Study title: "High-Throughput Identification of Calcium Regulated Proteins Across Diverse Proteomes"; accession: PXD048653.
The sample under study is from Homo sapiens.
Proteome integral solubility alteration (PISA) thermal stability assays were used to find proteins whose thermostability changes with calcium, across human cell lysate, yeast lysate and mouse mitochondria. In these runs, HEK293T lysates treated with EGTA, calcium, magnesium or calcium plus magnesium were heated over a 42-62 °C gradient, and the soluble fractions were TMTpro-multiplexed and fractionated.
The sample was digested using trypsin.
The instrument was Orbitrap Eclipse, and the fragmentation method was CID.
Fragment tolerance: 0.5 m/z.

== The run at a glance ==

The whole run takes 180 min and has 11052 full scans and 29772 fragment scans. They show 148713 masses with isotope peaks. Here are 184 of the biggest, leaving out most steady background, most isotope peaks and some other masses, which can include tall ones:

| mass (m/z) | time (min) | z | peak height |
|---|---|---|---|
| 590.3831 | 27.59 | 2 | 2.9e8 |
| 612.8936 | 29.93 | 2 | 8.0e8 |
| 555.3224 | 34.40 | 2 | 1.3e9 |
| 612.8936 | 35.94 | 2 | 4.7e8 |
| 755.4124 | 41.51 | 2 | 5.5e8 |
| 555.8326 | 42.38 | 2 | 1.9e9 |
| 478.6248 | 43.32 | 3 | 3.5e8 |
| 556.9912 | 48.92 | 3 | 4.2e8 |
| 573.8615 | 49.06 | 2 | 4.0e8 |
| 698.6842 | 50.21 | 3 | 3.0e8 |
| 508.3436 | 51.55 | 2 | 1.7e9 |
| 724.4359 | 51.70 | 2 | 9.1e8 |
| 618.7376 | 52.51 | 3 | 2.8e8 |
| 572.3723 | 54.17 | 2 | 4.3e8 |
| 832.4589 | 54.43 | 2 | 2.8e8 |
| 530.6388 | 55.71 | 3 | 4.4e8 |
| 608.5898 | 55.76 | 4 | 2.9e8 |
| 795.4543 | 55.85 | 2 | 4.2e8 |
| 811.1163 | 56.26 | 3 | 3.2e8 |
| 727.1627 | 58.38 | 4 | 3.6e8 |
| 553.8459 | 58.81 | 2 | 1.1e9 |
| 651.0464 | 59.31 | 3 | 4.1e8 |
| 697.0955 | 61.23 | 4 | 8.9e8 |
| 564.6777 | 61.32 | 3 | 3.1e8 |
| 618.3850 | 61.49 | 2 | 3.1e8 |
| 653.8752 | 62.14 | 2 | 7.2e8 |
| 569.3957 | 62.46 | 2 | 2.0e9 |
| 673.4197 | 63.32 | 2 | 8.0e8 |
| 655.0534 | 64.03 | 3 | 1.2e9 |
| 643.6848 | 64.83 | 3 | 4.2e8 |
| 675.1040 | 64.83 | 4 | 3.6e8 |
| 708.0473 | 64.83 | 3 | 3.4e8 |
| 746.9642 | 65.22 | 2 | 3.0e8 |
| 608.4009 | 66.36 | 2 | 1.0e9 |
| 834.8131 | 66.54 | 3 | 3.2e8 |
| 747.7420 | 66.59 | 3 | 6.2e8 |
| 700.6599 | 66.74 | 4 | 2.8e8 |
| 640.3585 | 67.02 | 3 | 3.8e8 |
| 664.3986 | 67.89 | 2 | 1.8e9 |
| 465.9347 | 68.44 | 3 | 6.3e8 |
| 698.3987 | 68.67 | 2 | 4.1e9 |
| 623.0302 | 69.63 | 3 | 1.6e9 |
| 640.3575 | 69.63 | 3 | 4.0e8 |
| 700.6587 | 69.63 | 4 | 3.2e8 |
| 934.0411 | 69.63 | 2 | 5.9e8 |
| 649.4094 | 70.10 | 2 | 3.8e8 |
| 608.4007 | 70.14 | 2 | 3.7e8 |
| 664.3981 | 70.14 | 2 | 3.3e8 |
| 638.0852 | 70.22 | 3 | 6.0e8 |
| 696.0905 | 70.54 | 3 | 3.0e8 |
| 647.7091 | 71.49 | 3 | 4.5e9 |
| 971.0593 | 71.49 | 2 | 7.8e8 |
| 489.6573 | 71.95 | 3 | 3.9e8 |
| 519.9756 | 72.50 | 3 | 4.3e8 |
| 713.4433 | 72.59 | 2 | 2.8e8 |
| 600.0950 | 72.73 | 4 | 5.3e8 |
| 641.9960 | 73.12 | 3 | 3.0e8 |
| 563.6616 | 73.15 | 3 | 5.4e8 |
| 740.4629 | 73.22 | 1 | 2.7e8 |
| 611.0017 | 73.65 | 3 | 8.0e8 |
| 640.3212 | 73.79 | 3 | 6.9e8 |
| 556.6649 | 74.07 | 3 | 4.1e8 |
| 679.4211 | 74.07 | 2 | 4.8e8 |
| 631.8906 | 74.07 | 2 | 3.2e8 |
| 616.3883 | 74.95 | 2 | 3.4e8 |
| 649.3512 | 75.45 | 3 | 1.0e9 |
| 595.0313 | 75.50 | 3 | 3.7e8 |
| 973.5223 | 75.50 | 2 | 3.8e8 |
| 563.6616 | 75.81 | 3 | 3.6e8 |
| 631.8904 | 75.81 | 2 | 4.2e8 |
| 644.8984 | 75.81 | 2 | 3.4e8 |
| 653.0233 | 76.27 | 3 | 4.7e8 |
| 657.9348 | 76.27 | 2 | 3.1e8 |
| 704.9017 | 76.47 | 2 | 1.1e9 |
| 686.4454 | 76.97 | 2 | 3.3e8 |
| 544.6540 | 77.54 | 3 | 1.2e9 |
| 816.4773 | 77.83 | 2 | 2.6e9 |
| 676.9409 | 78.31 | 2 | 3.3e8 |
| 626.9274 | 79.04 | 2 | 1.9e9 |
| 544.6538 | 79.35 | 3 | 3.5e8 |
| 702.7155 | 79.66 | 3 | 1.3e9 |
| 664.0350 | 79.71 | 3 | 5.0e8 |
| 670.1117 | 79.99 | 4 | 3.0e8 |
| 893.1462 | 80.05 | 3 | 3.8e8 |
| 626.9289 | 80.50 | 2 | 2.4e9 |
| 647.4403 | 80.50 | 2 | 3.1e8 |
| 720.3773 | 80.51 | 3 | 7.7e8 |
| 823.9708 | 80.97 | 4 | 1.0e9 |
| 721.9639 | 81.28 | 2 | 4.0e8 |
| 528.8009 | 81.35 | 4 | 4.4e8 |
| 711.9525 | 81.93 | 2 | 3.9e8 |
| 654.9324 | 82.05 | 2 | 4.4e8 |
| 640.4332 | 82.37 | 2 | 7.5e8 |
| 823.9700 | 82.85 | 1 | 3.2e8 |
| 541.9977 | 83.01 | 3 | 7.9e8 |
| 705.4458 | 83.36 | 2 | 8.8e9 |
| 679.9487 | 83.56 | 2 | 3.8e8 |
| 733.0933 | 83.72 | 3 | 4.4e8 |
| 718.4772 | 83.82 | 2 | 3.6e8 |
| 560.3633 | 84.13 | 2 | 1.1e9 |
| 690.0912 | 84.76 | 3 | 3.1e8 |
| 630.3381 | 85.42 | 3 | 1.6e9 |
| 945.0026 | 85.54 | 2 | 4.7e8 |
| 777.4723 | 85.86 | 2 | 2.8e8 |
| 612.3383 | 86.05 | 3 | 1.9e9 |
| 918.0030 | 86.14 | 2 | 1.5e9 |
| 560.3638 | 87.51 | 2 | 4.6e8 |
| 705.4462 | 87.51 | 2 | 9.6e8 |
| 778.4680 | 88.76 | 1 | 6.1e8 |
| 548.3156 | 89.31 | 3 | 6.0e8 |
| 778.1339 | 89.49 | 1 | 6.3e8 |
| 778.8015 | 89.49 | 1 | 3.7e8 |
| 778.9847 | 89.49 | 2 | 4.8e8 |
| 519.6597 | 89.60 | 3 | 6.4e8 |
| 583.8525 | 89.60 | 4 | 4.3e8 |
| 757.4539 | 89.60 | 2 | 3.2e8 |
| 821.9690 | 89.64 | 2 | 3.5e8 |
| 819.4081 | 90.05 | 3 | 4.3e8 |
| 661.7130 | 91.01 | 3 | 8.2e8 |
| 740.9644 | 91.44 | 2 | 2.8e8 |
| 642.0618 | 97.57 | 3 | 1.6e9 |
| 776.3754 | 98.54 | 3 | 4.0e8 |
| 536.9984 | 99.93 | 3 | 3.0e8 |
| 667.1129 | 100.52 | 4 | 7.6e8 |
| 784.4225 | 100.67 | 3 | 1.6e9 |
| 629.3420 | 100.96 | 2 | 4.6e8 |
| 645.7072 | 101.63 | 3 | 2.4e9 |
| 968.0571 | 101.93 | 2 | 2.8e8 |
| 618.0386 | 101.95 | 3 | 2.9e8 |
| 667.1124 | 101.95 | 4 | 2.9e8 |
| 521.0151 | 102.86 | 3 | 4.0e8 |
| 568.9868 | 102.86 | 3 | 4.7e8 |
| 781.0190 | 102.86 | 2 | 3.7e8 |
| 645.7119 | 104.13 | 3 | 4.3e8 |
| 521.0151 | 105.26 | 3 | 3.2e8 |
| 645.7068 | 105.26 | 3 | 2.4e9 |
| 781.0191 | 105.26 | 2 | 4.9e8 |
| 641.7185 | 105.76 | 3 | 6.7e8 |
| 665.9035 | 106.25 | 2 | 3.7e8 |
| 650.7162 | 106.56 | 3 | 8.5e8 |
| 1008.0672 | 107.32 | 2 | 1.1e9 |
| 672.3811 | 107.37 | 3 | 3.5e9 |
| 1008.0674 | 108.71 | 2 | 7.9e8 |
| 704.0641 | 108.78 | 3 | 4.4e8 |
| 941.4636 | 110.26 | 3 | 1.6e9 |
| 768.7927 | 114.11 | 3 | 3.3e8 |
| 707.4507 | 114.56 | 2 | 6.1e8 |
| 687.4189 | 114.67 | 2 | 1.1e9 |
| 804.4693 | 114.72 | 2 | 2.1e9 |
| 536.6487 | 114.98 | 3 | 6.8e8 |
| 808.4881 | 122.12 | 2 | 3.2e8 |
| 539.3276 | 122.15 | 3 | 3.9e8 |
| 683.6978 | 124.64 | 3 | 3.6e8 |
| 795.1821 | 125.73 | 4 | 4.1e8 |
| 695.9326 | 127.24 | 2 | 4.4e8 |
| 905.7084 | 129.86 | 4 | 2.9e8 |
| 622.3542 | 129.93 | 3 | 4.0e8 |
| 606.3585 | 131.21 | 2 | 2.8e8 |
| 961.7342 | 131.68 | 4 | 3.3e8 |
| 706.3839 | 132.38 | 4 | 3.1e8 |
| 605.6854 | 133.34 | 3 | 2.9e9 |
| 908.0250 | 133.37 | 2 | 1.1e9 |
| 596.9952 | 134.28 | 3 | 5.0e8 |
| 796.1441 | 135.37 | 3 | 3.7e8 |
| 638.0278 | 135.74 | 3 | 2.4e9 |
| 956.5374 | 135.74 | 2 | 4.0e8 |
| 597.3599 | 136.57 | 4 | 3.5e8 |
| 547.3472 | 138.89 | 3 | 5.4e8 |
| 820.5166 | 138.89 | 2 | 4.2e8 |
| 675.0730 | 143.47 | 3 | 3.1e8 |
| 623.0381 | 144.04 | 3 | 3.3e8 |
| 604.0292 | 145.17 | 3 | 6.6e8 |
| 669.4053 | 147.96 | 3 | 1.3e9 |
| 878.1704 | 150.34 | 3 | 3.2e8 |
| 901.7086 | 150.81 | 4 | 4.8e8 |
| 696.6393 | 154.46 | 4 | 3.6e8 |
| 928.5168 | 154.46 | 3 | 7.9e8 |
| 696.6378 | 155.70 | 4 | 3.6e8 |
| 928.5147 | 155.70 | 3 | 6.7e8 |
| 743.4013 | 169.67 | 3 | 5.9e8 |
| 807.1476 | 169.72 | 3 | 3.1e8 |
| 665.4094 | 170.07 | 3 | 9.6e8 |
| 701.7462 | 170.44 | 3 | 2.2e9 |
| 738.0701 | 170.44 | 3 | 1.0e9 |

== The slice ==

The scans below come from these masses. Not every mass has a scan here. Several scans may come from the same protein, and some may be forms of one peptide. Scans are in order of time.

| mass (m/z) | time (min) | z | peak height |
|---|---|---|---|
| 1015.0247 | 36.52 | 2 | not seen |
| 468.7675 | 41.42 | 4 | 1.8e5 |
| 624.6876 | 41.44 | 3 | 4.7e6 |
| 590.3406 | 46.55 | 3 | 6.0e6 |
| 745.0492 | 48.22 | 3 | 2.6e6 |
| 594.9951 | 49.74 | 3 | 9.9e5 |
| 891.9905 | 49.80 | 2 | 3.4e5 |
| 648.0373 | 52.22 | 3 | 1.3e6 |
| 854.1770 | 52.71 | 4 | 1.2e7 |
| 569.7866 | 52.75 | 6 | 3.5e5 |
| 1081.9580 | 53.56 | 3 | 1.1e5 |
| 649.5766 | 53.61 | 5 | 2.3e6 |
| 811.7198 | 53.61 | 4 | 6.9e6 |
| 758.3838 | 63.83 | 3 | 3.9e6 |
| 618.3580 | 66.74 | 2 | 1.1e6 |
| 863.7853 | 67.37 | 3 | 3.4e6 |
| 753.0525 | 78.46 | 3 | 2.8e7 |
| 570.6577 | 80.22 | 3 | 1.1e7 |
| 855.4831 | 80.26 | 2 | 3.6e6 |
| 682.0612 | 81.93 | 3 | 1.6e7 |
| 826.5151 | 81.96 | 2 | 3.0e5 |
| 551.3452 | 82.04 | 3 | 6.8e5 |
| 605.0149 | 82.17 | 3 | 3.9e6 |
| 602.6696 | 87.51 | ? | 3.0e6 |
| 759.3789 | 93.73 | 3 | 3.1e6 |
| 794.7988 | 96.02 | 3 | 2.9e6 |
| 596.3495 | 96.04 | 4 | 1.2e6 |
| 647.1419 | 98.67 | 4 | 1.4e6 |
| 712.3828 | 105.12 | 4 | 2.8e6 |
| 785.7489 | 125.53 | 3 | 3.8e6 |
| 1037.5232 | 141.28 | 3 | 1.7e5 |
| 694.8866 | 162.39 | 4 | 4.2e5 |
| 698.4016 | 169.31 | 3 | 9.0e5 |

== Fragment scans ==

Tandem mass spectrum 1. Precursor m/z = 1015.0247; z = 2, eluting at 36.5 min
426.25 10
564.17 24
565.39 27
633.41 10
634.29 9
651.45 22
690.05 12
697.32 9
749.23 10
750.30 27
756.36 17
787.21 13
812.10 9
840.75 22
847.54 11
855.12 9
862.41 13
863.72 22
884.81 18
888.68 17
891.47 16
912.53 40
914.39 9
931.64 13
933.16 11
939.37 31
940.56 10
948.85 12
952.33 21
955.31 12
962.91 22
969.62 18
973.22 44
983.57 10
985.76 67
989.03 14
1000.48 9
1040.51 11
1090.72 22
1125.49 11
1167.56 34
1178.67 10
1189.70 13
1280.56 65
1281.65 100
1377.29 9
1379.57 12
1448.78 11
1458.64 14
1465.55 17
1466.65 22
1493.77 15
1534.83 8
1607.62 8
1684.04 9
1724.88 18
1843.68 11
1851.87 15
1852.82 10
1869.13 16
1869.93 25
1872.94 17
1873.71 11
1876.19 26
Peak labels: 565.39 -> y2+ +NK(+304.21), 749.23 -> y4+ +PS, 863.72 -> y5+ +N, 1090.72 -> y7+ +NL, 690.05 -> y9++ +C(+57.02)Q, 1465.55 -> y10+ +S, 564.17 -> b2+ +(+304.21)-C(+57.02)V, 651.45 -> b3+ +S, 939.37 -> b5+ +C(+57.02)Q, 1280.56 -> b8+ +NLN, 1448.78 -> y10-NH3+, 633.41 -> b3-H2O+, 940.56 -> b5+ isotope
Interpretation: (+304.21)-C(+57.02)VSC(+57.02)QNLNPSNK(+304.21)
Probability correct: 99%

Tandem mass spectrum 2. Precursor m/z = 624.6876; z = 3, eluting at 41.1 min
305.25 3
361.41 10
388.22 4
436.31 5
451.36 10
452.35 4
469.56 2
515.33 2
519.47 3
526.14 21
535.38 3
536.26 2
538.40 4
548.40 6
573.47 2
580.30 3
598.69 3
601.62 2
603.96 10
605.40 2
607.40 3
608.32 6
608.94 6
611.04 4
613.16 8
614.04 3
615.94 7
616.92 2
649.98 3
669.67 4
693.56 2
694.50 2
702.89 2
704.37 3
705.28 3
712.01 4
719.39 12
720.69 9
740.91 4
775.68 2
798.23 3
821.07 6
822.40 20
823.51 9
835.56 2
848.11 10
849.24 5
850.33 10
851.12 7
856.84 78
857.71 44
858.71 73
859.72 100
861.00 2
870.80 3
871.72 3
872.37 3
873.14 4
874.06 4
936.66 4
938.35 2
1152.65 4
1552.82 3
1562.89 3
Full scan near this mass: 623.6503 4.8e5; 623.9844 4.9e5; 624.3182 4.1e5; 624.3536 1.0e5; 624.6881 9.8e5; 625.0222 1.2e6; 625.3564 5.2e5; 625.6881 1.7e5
Peak labels: 451.36 -> y1+ +K(+304.21), 607.40 -> y2+ +R, 361.41 -> y3++ +N, 850.33 -> y4+ +E, 469.56 -> y5++ +S, 526.14 -> y6++ +I, 669.67 -> y9++ +SAE, 719.39 -> y10++ +V, 436.31 -> b1+ +(+304.21)-M, 535.38 -> b2+ +V, 693.56 -> b4+ +SA, 822.40 -> b5+ +E, 452.35 -> y1+ isotope, 823.51 -> b5+ isotope
Interpretation: (+304.21)-MVSAEISENRK(+304.21)
Probability correct: 99%

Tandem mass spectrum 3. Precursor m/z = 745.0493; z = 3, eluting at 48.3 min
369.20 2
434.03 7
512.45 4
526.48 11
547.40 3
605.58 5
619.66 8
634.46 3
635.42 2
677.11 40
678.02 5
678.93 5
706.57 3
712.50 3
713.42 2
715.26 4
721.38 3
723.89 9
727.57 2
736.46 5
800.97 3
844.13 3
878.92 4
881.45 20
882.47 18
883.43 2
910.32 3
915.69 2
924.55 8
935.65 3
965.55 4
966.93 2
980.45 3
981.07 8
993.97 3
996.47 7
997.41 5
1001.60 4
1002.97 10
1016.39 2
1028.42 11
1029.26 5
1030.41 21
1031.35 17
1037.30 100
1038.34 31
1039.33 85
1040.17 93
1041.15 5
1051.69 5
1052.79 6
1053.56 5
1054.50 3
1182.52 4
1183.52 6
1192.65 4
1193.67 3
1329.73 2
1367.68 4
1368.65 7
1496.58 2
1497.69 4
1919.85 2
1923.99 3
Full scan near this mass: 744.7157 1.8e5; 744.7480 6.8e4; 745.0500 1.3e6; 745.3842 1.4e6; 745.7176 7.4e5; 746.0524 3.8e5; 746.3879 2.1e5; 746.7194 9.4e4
Peak labels: 547.40 -> y4+, 634.46 -> y5+ +S, 721.38 -> y6+ +S, 881.45 -> y7+ +C(+57.02), 996.47 -> y8+ +D, 1182.52 -> y9+ +W, 1367.68 -> y11+ +GQ, 1496.58 -> y12+ +E, 434.03 -> b2++ +(+304.21)-K(+304.21)E, 1051.69 -> b4+ +GQ, 526.48 -> b4++, 677.11 -> b6++ +WD, 844.13 -> b9++ +C(+57.02)SS, 980.45 -> b11++ +C(+57.02)L, 1030.41 -> b12++ +V, 997.41 -> y8+ isotope
Interpretation: (+304.21)-K(+304.21)EGQWDC(+57.02)SSC(+57.02)LVR
Probability correct: 99%

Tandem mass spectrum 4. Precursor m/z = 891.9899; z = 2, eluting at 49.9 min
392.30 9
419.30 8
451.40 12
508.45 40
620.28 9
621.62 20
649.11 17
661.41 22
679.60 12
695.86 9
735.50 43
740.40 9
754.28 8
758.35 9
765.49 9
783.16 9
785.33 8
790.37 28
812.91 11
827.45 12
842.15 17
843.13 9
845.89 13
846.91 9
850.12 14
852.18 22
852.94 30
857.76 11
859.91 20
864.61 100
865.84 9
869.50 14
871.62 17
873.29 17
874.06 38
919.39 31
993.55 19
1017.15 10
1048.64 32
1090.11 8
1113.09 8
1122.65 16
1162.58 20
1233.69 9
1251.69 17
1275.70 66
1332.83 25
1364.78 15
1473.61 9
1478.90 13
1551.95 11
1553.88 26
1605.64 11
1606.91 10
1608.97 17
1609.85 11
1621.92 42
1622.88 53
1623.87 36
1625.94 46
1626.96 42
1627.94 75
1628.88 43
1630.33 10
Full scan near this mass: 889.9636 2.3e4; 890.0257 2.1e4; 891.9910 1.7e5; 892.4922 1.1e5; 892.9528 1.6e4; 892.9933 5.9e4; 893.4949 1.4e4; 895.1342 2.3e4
Peak labels: 451.40 -> y1+ +K(+304.21), 508.45 -> y2+ +G, 621.62 -> y3+ +L, 735.50 -> y4+ +N, 864.61 -> y5+ +E, 993.55 -> y6+ +E, 1122.65 -> y7+ +E, 1251.69 -> y8+ +E, 1364.78 -> y9+ +L, 419.30 -> b1+ +(+304.21)-N, 661.41 -> b3+ +LE, 790.37 -> b4+ +E, 919.39 -> b5+ +E, 1048.64 -> b6+ +E, 1162.58 -> b7+ +N, 1275.70 -> b8+ +L, 1332.83 -> b9+ +G, 1233.69 -> y8-H2O+
Interpretation: (+304.21)-NLEEEENLGK(+304.21)
Probability correct: 99%

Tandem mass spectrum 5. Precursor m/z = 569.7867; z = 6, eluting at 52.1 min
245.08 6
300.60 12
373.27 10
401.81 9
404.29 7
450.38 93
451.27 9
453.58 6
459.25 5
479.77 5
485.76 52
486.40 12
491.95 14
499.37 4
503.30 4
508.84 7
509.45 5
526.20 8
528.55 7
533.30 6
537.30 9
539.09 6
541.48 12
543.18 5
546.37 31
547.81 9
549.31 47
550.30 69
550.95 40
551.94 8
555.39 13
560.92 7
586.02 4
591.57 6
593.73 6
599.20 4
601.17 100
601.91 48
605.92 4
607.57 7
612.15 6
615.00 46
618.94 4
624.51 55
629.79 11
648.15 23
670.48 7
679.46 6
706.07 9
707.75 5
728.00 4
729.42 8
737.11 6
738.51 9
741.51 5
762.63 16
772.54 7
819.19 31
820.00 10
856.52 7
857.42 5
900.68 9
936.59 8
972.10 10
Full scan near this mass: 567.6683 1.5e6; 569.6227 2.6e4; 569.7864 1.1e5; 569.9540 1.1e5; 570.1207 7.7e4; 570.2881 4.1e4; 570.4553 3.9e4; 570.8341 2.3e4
Peak labels: 373.27 -> y3+ +PTR, 401.81 -> y7++, 450.38 -> y8++ +P, 485.76 -> y9++ +A, 550.30 -> y10++ +E, 615.00 -> y11++ +E, 772.54 -> y14++ +ADE, 706.07 -> y19+++, 738.51 -> y20+++ +P, 537.30 -> b7++, 601.17 -> b8++ +Q, 762.63 -> b11++ +PPQ, 819.19 -> b12++ +L, 900.68 -> b13++ +Y, 546.37 -> a2+
Interpretation: (+304.21)-IRGPEESQPPQLYAADEEEAPGTRDPTR
Probability correct: 99%

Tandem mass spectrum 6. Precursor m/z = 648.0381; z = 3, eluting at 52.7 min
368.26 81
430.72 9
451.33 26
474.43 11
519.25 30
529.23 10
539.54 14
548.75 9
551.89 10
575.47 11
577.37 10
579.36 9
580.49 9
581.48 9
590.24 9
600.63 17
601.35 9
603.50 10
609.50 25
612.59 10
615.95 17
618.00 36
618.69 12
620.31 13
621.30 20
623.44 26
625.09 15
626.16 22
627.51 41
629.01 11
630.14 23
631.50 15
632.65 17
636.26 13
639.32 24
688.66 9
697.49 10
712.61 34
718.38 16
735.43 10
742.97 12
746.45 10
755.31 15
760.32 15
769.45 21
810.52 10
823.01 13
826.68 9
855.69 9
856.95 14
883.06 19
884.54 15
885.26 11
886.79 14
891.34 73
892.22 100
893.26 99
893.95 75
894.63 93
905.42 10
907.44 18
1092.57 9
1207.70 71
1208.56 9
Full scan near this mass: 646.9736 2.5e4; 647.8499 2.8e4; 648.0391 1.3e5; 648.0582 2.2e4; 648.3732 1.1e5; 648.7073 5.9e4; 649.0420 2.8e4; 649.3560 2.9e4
Peak labels: 451.33 -> y1+ +K(+304.21), 735.43 -> y3+ +QR, 368.26 -> y3++, 539.54 -> y7++, 712.61 -> y10++ +AQF, 519.25 -> b2+ +(+304.21)-VD, 718.38 -> b4+ +AQ, 1092.57 -> b8+, 1207.70 -> b9+ +D, 746.45 -> b11++ +QR, 1208.56 -> b9+ isotope
Interpretation: (+304.21)-VDAQFGGIDQRK(+304.21)
Probability correct: 99%

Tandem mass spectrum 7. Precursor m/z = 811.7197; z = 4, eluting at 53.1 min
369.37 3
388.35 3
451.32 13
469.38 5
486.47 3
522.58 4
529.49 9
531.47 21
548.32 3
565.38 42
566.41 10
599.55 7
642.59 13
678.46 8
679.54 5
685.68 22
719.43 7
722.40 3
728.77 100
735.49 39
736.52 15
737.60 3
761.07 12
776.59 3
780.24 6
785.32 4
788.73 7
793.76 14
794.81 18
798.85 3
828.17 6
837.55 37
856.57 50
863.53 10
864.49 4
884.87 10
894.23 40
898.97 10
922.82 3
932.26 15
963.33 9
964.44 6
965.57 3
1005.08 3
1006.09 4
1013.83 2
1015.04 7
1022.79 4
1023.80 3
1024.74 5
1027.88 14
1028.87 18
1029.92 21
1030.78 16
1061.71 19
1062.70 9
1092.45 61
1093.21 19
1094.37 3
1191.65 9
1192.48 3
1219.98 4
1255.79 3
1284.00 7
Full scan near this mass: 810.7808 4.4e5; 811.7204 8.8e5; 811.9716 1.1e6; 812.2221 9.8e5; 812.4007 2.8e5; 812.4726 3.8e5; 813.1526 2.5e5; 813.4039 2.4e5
Peak labels: 451.32 -> y1+ +K(+304.21), 565.38 -> y2+ +N, 678.46 -> y3+ +L, 735.49 -> y4+ +G, 863.53 -> y6+ +GA, 1061.71 -> y8+ +PT, 531.47 -> y8++, 369.37 -> b1++ +(+304.21)-K(+304.21), 469.38 -> b3++ +AE, 1024.74 -> b4+ +S, 793.76 -> b6++ +K(+304.21)E, 963.33 -> b9++ +PIE, 642.59 -> b9+++, 1027.88 -> b10++ +E, 685.68 -> b10+++, 1092.45 -> b11++ +E, 728.77 -> b11+++, 761.07 -> b12+++ +P, 1191.65 -> b13++ +T, 794.81 -> b13+++, 837.55 -> b15+++ +GA, 856.57 -> b16+++ +G, 932.26 -> b18+++ +LN, 548.32 -> y2-NH3+, 894.23 -> b17+++ or y14++, 566.41 -> y2+ isotope, 736.52 -> y4+ isotope, 864.49 -> y6+ isotope, 1062.70 -> y8+ isotope
Interpretation: (+304.21)-K(+304.21)AESK(+304.21)EPIEEEPTGAGLNK(+304.21)
Probability correct: 99%

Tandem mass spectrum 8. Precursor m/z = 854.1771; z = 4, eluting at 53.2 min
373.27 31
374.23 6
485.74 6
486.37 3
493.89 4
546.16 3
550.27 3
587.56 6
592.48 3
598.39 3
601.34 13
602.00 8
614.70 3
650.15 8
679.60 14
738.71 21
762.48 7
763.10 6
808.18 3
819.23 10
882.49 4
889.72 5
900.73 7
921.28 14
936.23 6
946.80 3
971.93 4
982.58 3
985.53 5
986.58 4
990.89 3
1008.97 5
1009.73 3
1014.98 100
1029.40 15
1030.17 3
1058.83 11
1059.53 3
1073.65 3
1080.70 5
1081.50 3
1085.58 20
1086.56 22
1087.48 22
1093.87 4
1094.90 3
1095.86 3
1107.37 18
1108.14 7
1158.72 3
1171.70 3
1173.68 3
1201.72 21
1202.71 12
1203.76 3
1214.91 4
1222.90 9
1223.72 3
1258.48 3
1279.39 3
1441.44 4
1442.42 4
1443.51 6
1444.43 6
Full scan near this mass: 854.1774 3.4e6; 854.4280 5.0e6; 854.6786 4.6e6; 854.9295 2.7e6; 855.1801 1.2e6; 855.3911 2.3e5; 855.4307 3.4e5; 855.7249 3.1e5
Same neutral mass as scan 5, in a different charge state. Shared peaks include scan 5's b8++, b11++, b12++, y3+ and y20+++.
Peak labels: 373.27 -> y3+ +PTR, 679.60 -> y12++, 1058.83 -> y19++, 1107.37 -> y20++ +P, 738.71 -> y20+++, 1279.39 -> y23++ +ESQ, 493.89 -> b6++, 1073.65 -> b7+ +S, 1201.72 -> b8+ +Q, 601.34 -> b8++, 762.48 -> b11++ +PPQ, 819.23 -> b12++ +L, 936.23 -> b14++ +YA, 1029.40 -> b16++ +AD, 1222.90 -> b19++ +EEE, 1014.98 -> b25+++, 882.49 -> y8-NH3+, 374.23 -> y3+ isotope, 1202.71 -> b8+ isotope
Interpretation: (+304.21)-IRGPEESQPPQLYAADEEEAPGTRDPTR
Probability correct: 99%

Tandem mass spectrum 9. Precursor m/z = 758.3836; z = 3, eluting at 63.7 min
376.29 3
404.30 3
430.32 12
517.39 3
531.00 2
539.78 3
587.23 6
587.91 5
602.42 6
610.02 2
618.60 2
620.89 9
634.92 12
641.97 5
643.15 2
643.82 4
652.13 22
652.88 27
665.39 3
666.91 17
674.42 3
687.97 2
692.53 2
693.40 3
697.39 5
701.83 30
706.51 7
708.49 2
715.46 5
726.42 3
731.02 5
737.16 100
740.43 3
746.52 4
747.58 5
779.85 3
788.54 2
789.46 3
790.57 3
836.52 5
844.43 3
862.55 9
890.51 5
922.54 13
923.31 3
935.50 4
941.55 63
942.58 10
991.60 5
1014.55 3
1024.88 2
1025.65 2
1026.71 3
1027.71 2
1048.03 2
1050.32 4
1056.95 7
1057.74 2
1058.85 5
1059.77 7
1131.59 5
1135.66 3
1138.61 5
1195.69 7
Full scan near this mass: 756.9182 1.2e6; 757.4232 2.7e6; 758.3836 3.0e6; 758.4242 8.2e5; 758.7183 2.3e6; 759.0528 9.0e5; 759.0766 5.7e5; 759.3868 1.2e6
Peak labels: 430.32 -> y4+, 602.42 -> y6+ +GD, 844.43 -> y8+ +EI, 941.55 -> y9+ +P, 1135.66 -> y11+ +GH, 641.97 -> y12++ +M(+15.99), 935.50 -> y17++, 404.30 -> b1+ +(+304.21)-V, 517.39 -> b2+ +L, 747.58 -> b4+ +TE, 862.55 -> b5+ +D, 991.60 -> b6+ +E, 1138.61 -> b7+ +M(+15.99), 1195.69 -> b8+ +G, 666.91 -> b9++ +H, 836.52 -> b12++ +PEI, 922.54 -> b14++ +GD, 1014.55 -> b16++ +AI, 942.58 -> y9+ isotope
Interpretation: (+304.21)-VLTEDEM(+15.99)GHPEIGDAIAR
Probability correct: 99%

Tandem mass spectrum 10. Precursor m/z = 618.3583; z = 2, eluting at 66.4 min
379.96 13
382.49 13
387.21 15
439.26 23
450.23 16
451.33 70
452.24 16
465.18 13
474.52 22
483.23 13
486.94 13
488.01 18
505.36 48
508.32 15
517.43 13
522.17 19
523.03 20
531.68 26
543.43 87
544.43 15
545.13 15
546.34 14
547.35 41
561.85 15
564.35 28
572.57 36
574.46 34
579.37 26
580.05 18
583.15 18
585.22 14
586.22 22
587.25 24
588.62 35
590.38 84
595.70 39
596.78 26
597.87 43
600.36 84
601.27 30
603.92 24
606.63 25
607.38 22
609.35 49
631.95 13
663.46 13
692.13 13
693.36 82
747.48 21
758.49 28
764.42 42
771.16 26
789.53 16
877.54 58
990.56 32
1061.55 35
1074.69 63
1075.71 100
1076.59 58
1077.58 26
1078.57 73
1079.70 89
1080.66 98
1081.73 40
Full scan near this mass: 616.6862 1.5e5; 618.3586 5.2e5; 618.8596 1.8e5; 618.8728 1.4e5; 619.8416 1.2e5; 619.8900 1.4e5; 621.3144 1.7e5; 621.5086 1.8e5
Peak labels: 543.43 -> y5+, 465.18 -> b1+ +(+304.21)-C(+57.02), 564.35 -> b2+ +V, 693.36 -> b3+ +E, 764.42 -> b4+ +A, 877.54 -> b5+ +L, 990.56 -> b6+ +L, 1061.55 -> b7+ +A, 609.35 -> precursor-H2O++, 544.43 -> y5+ isotope
Interpretation: (+304.21)-C(+57.02)VEALLAR
Probability correct: 99%

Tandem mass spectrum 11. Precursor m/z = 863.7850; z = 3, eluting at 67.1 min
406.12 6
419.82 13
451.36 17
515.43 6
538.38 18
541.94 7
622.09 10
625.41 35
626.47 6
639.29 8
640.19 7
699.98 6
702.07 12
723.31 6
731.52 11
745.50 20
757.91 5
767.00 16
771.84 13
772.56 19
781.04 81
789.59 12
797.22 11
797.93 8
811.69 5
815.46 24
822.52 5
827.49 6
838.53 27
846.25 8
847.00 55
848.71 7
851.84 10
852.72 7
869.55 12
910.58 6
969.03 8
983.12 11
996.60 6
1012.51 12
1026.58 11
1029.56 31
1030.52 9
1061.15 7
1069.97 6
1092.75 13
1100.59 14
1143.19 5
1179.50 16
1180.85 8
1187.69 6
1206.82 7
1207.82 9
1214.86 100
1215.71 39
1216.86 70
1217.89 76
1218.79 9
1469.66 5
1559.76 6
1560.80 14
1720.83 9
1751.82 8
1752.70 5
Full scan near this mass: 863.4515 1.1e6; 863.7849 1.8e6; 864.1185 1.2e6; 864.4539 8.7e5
Peak labels: 451.36 -> y1+ +K(+304.21), 538.38 -> y2+ +S, 625.41 -> y3+ +S, 772.56 -> y4+ +F, 869.55 -> y5+ +P, 1029.56 -> y6+ +C(+57.02), 515.43 -> y6++, 1100.59 -> y7+ +A, 1187.69 -> y8+ +S, 1751.82 -> y12+, 1092.75 -> y13++ +K(+304.21), 838.53 -> b2+ +(+304.21)-TK(+304.21), 419.82 -> b2++, 622.09 -> b5++ +PFC(+57.02), 702.07 -> b6++ +C(+57.02), 1560.80 -> b8+ +SA, 781.04 -> b8++, 1720.83 -> b9+ +C(+57.02), 983.12 -> b11++ +PF, 1026.58 -> b12++ +S, 1069.97 -> b13++ +S, 1012.51 -> y6-NH3+, 771.84 -> b8-H2O++, 1061.15 -> b13-H2O++, 745.50 -> b7++ or y10-H2O++, 626.47 -> y3+ isotope, 1030.52 -> y6+ isotope, 1752.70 -> y12+ isotope
Interpretation: (+304.21)-TK(+304.21)PFC(+57.02)C(+57.02)SAC(+57.02)PFSSK(+304.21)
Probability correct: 99%

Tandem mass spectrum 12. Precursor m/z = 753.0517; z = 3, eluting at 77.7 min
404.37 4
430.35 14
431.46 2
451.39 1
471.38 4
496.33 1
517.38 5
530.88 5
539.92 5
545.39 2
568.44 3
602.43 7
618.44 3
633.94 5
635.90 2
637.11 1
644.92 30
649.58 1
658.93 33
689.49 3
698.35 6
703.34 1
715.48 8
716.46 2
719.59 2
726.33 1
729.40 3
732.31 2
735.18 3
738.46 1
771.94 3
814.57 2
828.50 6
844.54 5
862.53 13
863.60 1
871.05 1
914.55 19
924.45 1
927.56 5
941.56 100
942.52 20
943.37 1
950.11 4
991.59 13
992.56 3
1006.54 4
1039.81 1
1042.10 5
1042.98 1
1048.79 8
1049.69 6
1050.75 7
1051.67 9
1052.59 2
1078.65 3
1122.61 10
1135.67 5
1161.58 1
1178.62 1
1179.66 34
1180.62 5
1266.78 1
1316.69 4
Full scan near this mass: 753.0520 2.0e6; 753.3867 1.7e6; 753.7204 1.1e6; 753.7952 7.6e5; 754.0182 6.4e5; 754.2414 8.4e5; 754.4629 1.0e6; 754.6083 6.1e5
Against scan 9, this peptide measures about 16.00 Da lighter. Shared peaks include scan 9's b1+, b2+, b5+, b6+, y4+, y6+, y9+ and y11+. Shifted by that mass, divided by the ion's charge: that scan's b7+ to 1122.61, b8+ to 1179.66, b9++ to 658.93, b12++ to 828.50, b14++ to 914.55.
Peak labels: 430.35 -> y4+, 602.43 -> y6+ +GD, 715.48 -> y7+ +I, 941.56 -> y9+ +PE, 471.38 -> y9++, 1078.65 -> y10+ +H, 539.92 -> y10++, 1135.67 -> y11+ +G, 568.44 -> y11++, 633.94 -> y12++ +M, 927.56 -> y17++, 404.37 -> b1+ +(+304.21)-V, 517.38 -> b2+ +L, 618.44 -> b3+ +T, 862.53 -> b5+ +ED, 991.59 -> b6+ +E, 1122.61 -> b7+ +M, 1179.66 -> b8+ +G, 1316.69 -> b9+ +H, 658.93 -> b9++, 771.94 -> b11++ +PE, 828.50 -> b12++ +I, 914.55 -> b14++ +GD, 950.11 -> b15++ +A, 1006.54 -> b16++ +I, 1042.10 -> b17++ +A, 530.88 -> y10-H2O++, 689.49 -> y13-H2O++, 431.46 -> y4+ isotope, 716.46 -> y7+ isotope, 863.60 -> b5+ isotope, 942.52 -> y9+ isotope, 992.56 -> b6+ isotope, 1180.62 -> b8+ isotope
Interpretation: (+304.21)-VLTEDEMGHPEIGDAIAR
Probability correct: 99%

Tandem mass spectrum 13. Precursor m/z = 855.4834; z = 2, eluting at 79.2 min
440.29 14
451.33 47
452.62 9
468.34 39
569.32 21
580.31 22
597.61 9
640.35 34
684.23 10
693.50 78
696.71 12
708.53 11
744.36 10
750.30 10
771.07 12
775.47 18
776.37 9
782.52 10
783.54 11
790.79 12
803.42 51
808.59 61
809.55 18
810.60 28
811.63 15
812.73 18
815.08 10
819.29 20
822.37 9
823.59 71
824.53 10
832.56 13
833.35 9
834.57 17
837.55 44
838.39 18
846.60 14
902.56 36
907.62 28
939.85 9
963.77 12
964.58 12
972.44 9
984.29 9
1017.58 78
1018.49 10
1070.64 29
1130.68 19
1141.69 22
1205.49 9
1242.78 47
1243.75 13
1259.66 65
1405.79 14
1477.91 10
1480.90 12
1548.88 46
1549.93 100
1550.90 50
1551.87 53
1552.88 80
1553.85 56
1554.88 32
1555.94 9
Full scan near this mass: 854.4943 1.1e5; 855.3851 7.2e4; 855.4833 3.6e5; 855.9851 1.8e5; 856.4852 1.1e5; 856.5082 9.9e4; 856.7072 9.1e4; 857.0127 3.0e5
Peak labels: 451.33 -> y1+ +K(+304.21), 580.31 -> y2+ +E, 693.50 -> y3+ +L, 808.59 -> y4+ +D, 907.62 -> y5+ +V, 1070.64 -> y6+ +Y, 1141.69 -> y7+ +A, 1242.78 -> y8+ +T, 468.34 -> b1+ +(+304.21)-Y, 569.32 -> b2+ +T, 640.35 -> b3+ +A, 803.42 -> b4+ +Y, 902.56 -> b5+ +V, 1017.58 -> b6+ +D, 1130.68 -> b7+ +L, 1259.66 -> b8+ +E, 440.29 -> a1+, 775.47 -> a4+, 846.60 -> precursor-H2O++, 809.55 -> y4+ isotope, 1018.49 -> b6+ isotope, 1243.75 -> y8+ isotope
Interpretation: (+304.21)-YTAYVDLEK(+304.21)
Probability correct: 99%

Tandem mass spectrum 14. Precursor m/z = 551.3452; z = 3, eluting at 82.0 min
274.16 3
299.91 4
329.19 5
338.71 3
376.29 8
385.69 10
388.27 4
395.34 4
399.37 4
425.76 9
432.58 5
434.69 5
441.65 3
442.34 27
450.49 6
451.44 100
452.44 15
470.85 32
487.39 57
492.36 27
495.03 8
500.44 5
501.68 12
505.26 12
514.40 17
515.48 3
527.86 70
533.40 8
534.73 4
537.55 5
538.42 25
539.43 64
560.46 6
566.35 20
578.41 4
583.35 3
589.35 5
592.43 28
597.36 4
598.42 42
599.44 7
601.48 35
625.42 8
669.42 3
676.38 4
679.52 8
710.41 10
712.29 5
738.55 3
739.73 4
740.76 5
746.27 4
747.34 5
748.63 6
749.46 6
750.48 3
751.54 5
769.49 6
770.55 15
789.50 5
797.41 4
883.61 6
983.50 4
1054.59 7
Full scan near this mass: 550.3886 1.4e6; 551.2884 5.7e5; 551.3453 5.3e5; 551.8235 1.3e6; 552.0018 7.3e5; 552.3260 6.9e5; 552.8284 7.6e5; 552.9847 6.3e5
Peak labels: 451.44 -> y1+ +K(+304.21), 538.42 -> y2+ +S, 625.42 -> y3+ +S, 769.49 -> y5+ +GS, 560.46 -> b3+ +(+304.21)-LAA, 770.55 -> b5+ +PL, 883.61 -> b6+ +L, 470.85 -> b7++ +G, 514.40 -> b8++ +S, 601.48 -> b10++ +SS, 505.26 -> b8-H2O++, 592.43 -> b10-H2O++, 385.69 -> y5++ or b5++, 452.44 -> y1+ isotope
Interpretation: (+304.21)-LAAPLLGSSSK(+304.21)
Probability correct: 99%

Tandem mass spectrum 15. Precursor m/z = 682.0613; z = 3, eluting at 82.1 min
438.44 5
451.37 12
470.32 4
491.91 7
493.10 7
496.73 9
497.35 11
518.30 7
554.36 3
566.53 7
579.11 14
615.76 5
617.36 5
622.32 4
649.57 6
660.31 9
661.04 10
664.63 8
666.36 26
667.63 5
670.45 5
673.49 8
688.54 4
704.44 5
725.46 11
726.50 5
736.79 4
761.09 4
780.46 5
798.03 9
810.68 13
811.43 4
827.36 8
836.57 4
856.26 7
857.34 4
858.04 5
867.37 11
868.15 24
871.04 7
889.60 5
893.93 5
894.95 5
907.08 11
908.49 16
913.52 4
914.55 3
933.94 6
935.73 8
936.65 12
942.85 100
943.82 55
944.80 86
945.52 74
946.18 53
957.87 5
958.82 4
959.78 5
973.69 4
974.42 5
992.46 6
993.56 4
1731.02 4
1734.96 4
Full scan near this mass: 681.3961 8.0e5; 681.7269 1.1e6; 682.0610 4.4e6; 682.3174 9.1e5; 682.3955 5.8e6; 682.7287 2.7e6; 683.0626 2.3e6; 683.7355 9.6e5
Peak labels: 451.37 -> y1+ +K(+304.21), 566.53 -> y4++ +FTK(+304.21), 660.31 -> y6++ +GM, 725.46 -> b4+, 913.52 -> b6+ +GM, 726.50 -> b4+ isotope
Interpretation: (+304.21)-SGFEGMFTK(+304.21)K(+304.21)
Probability correct: 90%

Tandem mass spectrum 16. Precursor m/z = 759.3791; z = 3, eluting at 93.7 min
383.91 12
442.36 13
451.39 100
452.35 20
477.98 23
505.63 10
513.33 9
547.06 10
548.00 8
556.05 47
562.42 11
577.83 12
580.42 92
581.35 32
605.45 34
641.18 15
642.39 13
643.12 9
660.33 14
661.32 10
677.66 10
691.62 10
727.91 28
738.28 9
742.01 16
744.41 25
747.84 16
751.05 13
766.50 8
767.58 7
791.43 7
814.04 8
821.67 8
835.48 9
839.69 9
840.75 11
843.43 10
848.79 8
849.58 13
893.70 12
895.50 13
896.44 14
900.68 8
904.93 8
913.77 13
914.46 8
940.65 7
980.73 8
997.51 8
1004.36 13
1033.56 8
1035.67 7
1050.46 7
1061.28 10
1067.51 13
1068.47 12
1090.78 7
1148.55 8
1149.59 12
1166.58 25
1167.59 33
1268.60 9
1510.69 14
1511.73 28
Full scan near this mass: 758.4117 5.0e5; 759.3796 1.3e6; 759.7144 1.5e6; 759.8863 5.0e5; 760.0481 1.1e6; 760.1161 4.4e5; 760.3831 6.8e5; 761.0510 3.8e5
Peak labels: 451.39 -> y1+ +K(+304.21), 580.42 -> y2+ +E, 766.50 -> y3+ +W, 383.91 -> y3++, 895.50 -> y4+ +E, 556.05 -> y6++ +TN, 605.45 -> y7++ +V, 641.18 -> y8++ +A, 893.70 -> y13++, 1067.51 -> b10+, 1166.58 -> b11+ +V, 1510.69 -> b14+ +TNE, 848.79 -> b15++ +W, 913.77 -> b16++ +E, 562.42 -> y2-H2O+, 1148.55 -> b11-H2O+, 691.62 -> y9++ or b13++, 452.35 -> y1+ isotope, 581.35 -> y2+ isotope
Interpretation: TFLETSTDTAVTNEWEK(+304.21)
Probability correct: 99%

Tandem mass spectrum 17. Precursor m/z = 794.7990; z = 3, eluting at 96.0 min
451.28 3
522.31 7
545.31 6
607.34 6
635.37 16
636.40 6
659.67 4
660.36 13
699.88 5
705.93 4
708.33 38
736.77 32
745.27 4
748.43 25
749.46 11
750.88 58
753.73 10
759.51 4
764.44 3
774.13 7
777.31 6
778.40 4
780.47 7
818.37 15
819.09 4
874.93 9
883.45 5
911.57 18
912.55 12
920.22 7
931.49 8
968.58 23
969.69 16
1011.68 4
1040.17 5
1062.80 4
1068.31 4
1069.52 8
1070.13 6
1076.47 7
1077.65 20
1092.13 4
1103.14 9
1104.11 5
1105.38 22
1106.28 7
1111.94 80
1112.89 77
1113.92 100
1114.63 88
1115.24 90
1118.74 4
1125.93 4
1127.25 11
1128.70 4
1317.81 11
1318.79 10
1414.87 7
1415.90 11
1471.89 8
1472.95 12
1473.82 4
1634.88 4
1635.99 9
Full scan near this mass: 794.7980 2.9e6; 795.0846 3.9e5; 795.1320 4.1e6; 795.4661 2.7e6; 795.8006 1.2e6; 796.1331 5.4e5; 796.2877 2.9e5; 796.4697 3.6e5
Peak labels: 1062.80 -> y7+, 1317.81 -> y10+ +PGT, 659.67 -> y10++, 1414.87 -> y11+ +P, 708.33 -> y11++, 1471.89 -> y12+ +G, 736.77 -> y12++, 1634.88 -> y13+ +Y, 818.37 -> y13++, 874.93 -> y14++ +L, 522.31 -> b2+ +(+304.21)-GC(+57.02), 635.37 -> b3+ +L, 748.43 -> b4+ +L, 911.57 -> b5+ +Y, 968.58 -> b6+ +G, 607.34 -> a3+, 636.40 -> b3+ isotope, 749.46 -> b4+ isotope, 912.55 -> b5+ isotope, 969.69 -> b6+ isotope, 1318.79 -> y10+ isotope
Interpretation: (+304.21)-GC(+57.02)LLYGPPGTGK(+304.21)TLLAR
Probability correct: 99%

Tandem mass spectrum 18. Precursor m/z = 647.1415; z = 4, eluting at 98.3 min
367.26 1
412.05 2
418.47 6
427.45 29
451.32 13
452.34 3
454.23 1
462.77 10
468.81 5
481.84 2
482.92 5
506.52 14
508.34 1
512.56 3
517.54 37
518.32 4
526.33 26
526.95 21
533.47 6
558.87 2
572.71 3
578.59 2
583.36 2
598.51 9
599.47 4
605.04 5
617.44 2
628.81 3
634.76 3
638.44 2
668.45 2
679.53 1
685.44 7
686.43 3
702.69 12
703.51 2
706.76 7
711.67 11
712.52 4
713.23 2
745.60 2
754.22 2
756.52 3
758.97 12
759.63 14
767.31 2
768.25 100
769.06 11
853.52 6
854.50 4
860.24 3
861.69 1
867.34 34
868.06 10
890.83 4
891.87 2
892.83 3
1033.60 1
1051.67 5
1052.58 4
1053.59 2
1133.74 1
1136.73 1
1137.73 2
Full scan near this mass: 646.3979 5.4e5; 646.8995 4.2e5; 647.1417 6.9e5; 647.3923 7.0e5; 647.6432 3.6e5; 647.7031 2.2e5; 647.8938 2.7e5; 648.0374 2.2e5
Peak labels: 451.32 -> y1+ +K(+304.21), 598.51 -> y2+ +F, 685.44 -> y3+ +S, 756.52 -> y4+ +A, 853.52 -> y5+ +P, 427.45 -> y5++, 1051.67 -> y7+ +PT, 526.33 -> y7++, 533.47 -> b4++, 711.67 -> b8++, 768.25 -> b9++ +I, 867.34 -> b11++ +PT, 702.69 -> b8-H2O++, 758.97 -> b9-H2O++, 452.34 -> y1+ isotope, 599.47 -> y2+ isotope, 686.43 -> y3+ isotope
Interpretation: (+304.21)-K(+304.21)QSLPATSIPTPASFK(+304.21)
Probability correct: 99%

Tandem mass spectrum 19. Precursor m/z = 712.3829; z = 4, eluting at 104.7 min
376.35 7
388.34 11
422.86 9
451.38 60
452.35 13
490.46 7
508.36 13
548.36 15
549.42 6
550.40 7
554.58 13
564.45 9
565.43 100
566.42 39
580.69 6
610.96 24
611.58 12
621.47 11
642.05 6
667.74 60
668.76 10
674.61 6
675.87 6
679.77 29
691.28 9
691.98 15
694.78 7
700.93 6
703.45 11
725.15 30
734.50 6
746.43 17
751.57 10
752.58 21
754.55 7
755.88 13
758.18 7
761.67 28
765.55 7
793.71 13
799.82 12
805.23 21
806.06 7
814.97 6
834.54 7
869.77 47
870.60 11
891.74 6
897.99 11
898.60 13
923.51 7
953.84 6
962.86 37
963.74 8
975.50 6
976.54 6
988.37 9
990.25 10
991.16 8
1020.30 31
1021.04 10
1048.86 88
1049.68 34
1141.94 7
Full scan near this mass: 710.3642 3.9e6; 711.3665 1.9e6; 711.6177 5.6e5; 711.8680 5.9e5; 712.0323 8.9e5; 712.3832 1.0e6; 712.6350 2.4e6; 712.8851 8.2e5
Peak labels: 451.38 -> y1+ +K(+304.21), 565.43 -> y2+ +N, 751.57 -> y3+ +W, 376.35 -> y3++, 923.51 -> y5+ +DG, 490.46 -> b3++ +(+304.21)-LK(+304.21)E, 554.58 -> b4++ +Q, 667.74 -> b6++ +LL, 725.15 -> b7++ +D, 869.77 -> b9++ +C(+57.02)E, 897.99 -> b10++ +G, 962.86 -> b11++ +E, 1020.30 -> b12++ +D, 1048.86 -> b13++ +G, 548.36 -> y2-NH3+, 734.50 -> y3-NH3+, 610.96 -> b5++ or y8-H2O++, 452.35 -> y1+ isotope, 549.42 -> y2-NH3+ isotope, 566.42 -> y2+ isotope
Interpretation: (+304.21)-LK(+304.21)EQLLDC(+57.02)EGEDGWNK(+304.21)
Probability correct: 99%

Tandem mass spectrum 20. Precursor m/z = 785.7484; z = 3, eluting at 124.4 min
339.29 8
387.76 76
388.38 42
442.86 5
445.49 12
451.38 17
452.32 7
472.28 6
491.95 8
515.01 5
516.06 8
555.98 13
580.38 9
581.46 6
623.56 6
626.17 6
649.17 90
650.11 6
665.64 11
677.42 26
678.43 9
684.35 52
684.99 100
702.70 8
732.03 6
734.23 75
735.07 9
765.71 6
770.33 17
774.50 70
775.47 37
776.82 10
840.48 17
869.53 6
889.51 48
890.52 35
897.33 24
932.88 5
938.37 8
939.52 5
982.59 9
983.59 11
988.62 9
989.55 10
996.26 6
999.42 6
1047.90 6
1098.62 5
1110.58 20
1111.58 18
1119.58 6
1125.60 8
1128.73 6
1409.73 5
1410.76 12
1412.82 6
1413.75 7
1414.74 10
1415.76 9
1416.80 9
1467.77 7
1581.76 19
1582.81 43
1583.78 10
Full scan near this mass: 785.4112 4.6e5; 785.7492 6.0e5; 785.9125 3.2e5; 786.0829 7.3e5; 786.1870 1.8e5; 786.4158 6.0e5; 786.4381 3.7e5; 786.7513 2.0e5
Peak labels: 451.38 -> y1+ +K(+304.21), 580.38 -> y2+ +E, 677.42 -> y3+ +P, 339.29 -> y3++, 774.50 -> y4+ +P, 387.76 -> y4++, 889.51 -> y5+ +D, 445.49 -> y5++, 988.62 -> y6+ +V, 623.56 -> y8++ +WA, 869.53 -> b4+, 982.59 -> b5+ +L, 1110.58 -> b6+ +Q, 555.98 -> b6++, 649.17 -> b7++ +W, 684.35 -> b8++ +A, 734.23 -> b9++ +V, 1581.76 -> b10+ +D, 452.32 -> y1+ isotope, 678.43 -> y3+ isotope, 775.47 -> y4+ isotope, 890.52 -> y5+ isotope
Interpretation: (+304.21)-EFC(+57.02)QLQWAVDPPEK(+304.21)
Probability correct: 99%

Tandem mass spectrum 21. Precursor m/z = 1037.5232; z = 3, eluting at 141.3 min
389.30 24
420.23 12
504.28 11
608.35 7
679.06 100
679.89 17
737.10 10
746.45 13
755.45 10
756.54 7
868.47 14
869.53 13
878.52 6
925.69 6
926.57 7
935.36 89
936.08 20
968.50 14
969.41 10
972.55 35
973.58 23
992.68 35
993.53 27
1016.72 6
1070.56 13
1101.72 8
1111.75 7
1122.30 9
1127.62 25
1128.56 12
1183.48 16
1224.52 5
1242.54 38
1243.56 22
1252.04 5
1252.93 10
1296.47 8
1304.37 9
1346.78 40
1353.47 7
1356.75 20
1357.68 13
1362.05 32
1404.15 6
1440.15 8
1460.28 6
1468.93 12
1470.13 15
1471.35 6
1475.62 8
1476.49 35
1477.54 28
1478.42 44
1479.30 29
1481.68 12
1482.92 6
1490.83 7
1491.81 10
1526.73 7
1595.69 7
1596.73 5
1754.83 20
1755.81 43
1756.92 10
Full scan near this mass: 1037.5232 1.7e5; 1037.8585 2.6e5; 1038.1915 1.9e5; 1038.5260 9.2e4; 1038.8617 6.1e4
Peak labels: 389.30 -> y3+ +LTR, 504.28 -> y4+ +D, 746.45 -> y6+ +LE, 972.55 -> y8+ +PE, 1101.72 -> y9+ +E, 1356.75 -> y11+ +VR, 679.06 -> y11++, 1755.81 -> y15+, 935.36 -> y16++ +I, 992.68 -> y17++ +D, 1122.30 -> y20++ +GSD, 1252.04 -> y22++ +FL, 420.23 -> b1+ +(+304.21)-D, 608.35 -> b3+ +TS, 755.45 -> b4+ +F, 868.47 -> b5+ +L, 925.69 -> b6+ +G, 1127.62 -> b8+ +SD, 1242.54 -> b9+ +D, 1526.73 -> b12+ +IGN, 1754.83 -> b14+ +ID, 1183.48 -> b19++, 1304.37 -> b21++ +LE, 1362.05 -> b22++ +D, 1468.93 -> b24++ +LT, 1224.52 -> b9-H2O+, 973.58 -> y8+ isotope, 1128.56 -> b8+ isotope, 1243.56 -> b9+ isotope, 1357.68 -> y11+ isotope, 1756.92 -> y15+ isotope
Interpretation: (+304.21)-DTSFLGSDDIGNIDVREPELEDLTR
Probability correct: 99%

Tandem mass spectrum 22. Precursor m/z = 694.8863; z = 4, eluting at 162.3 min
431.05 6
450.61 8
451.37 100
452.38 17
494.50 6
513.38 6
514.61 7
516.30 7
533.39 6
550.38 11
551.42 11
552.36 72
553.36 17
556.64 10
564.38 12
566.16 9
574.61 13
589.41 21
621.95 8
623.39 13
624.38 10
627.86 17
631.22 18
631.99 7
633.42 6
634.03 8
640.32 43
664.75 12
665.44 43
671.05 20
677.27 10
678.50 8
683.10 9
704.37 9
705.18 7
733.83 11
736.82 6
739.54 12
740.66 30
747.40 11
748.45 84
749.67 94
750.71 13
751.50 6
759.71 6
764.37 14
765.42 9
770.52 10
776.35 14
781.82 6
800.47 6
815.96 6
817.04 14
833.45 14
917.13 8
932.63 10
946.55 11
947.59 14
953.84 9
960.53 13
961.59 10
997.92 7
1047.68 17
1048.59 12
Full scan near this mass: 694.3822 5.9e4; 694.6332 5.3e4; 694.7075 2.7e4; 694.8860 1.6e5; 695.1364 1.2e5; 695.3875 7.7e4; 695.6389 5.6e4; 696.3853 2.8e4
Peak labels: nothing assigned
Interpretation: none found

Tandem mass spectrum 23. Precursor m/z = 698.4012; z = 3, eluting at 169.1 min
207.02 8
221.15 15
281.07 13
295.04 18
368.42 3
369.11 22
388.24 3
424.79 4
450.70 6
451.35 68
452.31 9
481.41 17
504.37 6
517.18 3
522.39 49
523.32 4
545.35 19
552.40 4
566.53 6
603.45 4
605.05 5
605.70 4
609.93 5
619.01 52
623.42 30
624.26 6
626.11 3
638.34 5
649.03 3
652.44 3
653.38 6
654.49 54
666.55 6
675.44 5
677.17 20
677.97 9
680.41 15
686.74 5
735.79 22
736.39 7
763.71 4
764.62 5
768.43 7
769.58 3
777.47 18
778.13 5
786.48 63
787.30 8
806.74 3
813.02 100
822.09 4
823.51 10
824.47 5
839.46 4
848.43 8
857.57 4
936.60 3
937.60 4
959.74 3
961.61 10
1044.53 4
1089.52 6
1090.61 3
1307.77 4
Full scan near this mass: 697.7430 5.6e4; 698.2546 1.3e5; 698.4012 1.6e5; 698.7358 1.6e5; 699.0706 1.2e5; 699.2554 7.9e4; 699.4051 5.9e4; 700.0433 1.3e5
Peak labels: 451.35 -> y1+ +K(+304.21), 522.39 -> y2+ +A, 623.42 -> y3+ +T, 786.48 -> y4+ +Y, 857.57 -> y5+ +A, 638.34 -> b3+ +(+304.21)-GFE, 848.43 -> b5+ +PL, 961.61 -> b6+ +I, 1089.52 -> b7+ +Q, 545.35 -> b7++, 619.01 -> b8++ +F, 1307.77 -> b9+ +A, 654.49 -> b9++, 735.79 -> b10++ +Y, 822.09 -> b12++ +TA, 504.37 -> y2-H2O+, 768.43 -> y4-H2O+, 839.46 -> y5-H2O+, 609.93 -> b8-H2O++, 777.47 -> b11-H2O++, 813.02 -> b12-H2O++, 481.41 -> b6++ or a2+, 452.31 -> y1+ isotope, 523.32 -> y2+ isotope, 624.26 -> y3+ isotope, 769.58 -> y4-H2O+ isotope, 787.30 -> y4+ isotope, 1090.61 -> b7+ isotope
Interpretation: (+304.21)-GFEPLIQFAYTAK(+304.21)
Probability correct: 99%

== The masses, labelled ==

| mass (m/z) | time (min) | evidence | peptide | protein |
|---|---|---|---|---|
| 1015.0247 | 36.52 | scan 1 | (+304.21)-C(+57.02)VSC(+57.02)QNLNPSNK(+304.21) | RANBP2 |
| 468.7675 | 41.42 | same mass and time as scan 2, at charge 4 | (+304.21)-MVSAEISENRK(+304.21) | SDE2 |
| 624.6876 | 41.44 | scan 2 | (+304.21)-MVSAEISENRK(+304.21) | SDE2 |
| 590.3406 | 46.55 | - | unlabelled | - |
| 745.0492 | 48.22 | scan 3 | (+304.21)-K(+304.21)EGQWDC(+57.02)SSC(+57.02)LVR | RANBP2 |
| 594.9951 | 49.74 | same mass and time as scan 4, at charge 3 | (+304.21)-NLEEEENLGK(+304.21) | NES |
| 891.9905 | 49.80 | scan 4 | (+304.21)-NLEEEENLGK(+304.21) | NES |
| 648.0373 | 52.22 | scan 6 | (+304.21)-VDAQFGGIDQRK(+304.21) | YARS1 |
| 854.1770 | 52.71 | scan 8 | (+304.21)-IRGPEESQPPQLYAADEEEAPGTRDPTR | EXOSC6 |
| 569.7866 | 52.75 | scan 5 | (+304.21)-IRGPEESQPPQLYAADEEEAPGTRDPTR | EXOSC6 |
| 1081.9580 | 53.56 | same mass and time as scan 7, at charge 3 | (+304.21)-K(+304.21)AESK(+304.21)EPIEEEPTGAGLNK(+304.21) | SDE2 |
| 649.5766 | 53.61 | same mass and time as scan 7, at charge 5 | (+304.21)-K(+304.21)AESK(+304.21)EPIEEEPTGAGLNK(+304.21) | SDE2 |
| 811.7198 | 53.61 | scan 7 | (+304.21)-K(+304.21)AESK(+304.21)EPIEEEPTGAGLNK(+304.21) | SDE2 |
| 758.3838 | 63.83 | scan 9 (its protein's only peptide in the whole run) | (+304.21)-VLTEDEM(+15.99)GHPEIGDAIAR | FDPS (rests on one peptide) |
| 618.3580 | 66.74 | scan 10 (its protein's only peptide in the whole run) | (+304.21)-C(+57.02)VEALLAR | RFXANK (rests on one peptide) |
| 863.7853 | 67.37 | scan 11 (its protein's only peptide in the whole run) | (+304.21)-TK(+304.21)PFC(+57.02)C(+57.02)SAC(+57.02)PFSSK(+304.21) | ADNP (rests on one peptide) |
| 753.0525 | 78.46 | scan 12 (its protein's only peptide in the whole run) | (+304.21)-VLTEDEMGHPEIGDAIAR | FDPS (rests on one peptide) |
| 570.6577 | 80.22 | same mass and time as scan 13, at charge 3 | (+304.21)-YTAYVDLEK(+304.21) | YARS1 |
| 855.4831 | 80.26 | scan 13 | (+304.21)-YTAYVDLEK(+304.21) | YARS1 |
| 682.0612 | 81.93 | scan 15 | (+304.21)-SGFEGMFTK(+304.21)K(+304.21) | RANBP2 |
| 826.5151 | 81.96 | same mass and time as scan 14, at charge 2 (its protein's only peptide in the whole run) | (+304.21)-LAAPLLGSSSK(+304.21) | USP20 (rests on one peptide) |
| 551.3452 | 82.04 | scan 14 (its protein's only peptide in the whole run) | (+304.21)-LAAPLLGSSSK(+304.21) | USP20 (rests on one peptide) |
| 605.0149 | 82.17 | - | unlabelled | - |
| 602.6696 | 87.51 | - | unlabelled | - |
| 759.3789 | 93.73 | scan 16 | TFLETSTDTAVTNEWEK(+304.21) | EPB41L3 |
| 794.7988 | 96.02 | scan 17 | (+304.21)-GC(+57.02)LLYGPPGTGK(+304.21)TLLAR | PSMC6 |
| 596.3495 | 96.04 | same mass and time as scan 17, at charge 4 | (+304.21)-GC(+57.02)LLYGPPGTGK(+304.21)TLLAR | PSMC6 |
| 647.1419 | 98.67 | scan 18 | (+304.21)-K(+304.21)QSLPATSIPTPASFK(+304.21) | RANBP2 |
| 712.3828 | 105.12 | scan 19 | (+304.21)-LK(+304.21)EQLLDC(+57.02)EGEDGWNK(+304.21) | RANBP2 (or a close relative) |
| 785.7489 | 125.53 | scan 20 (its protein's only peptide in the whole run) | (+304.21)-EFC(+57.02)QLQWAVDPPEK(+304.21) | URGCP (rests on one peptide) |
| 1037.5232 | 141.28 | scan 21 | (+304.21)-DTSFLGSDDIGNIDVREPELEDLTR | RANBP2 |
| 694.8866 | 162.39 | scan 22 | unlabelled | - |
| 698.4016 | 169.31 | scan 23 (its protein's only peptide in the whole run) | (+304.21)-GFEPLIQFAYTAK(+304.21) | BACH1 (rests on one peptide) |

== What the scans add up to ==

- Scans 1, 3, 15, 18, 19 and 21: 6 peptides of E3 SUMO-protein ligase RanBP2 (RANBP2, P49792). These scans cover residues 134-149, 397-421, 1372-1383, 1507-1522, 1543-1555 and 1597-1606 of its 3224 residues. 1 of the peptides could also come from a close relative.
- Scans 2 and 7: 2 peptides of Splicing regulator SDE2 (SDE2, Q6IQ49). These scans cover residues 182-192 and 323-341 of its 451 residues.
- Scans 6 and 13: 2 peptides of Tyrosine--tRNA ligase, cytoplasmic (YARS1, P54577). These scans cover residues 179-190 and 289-297 of its 528 residues.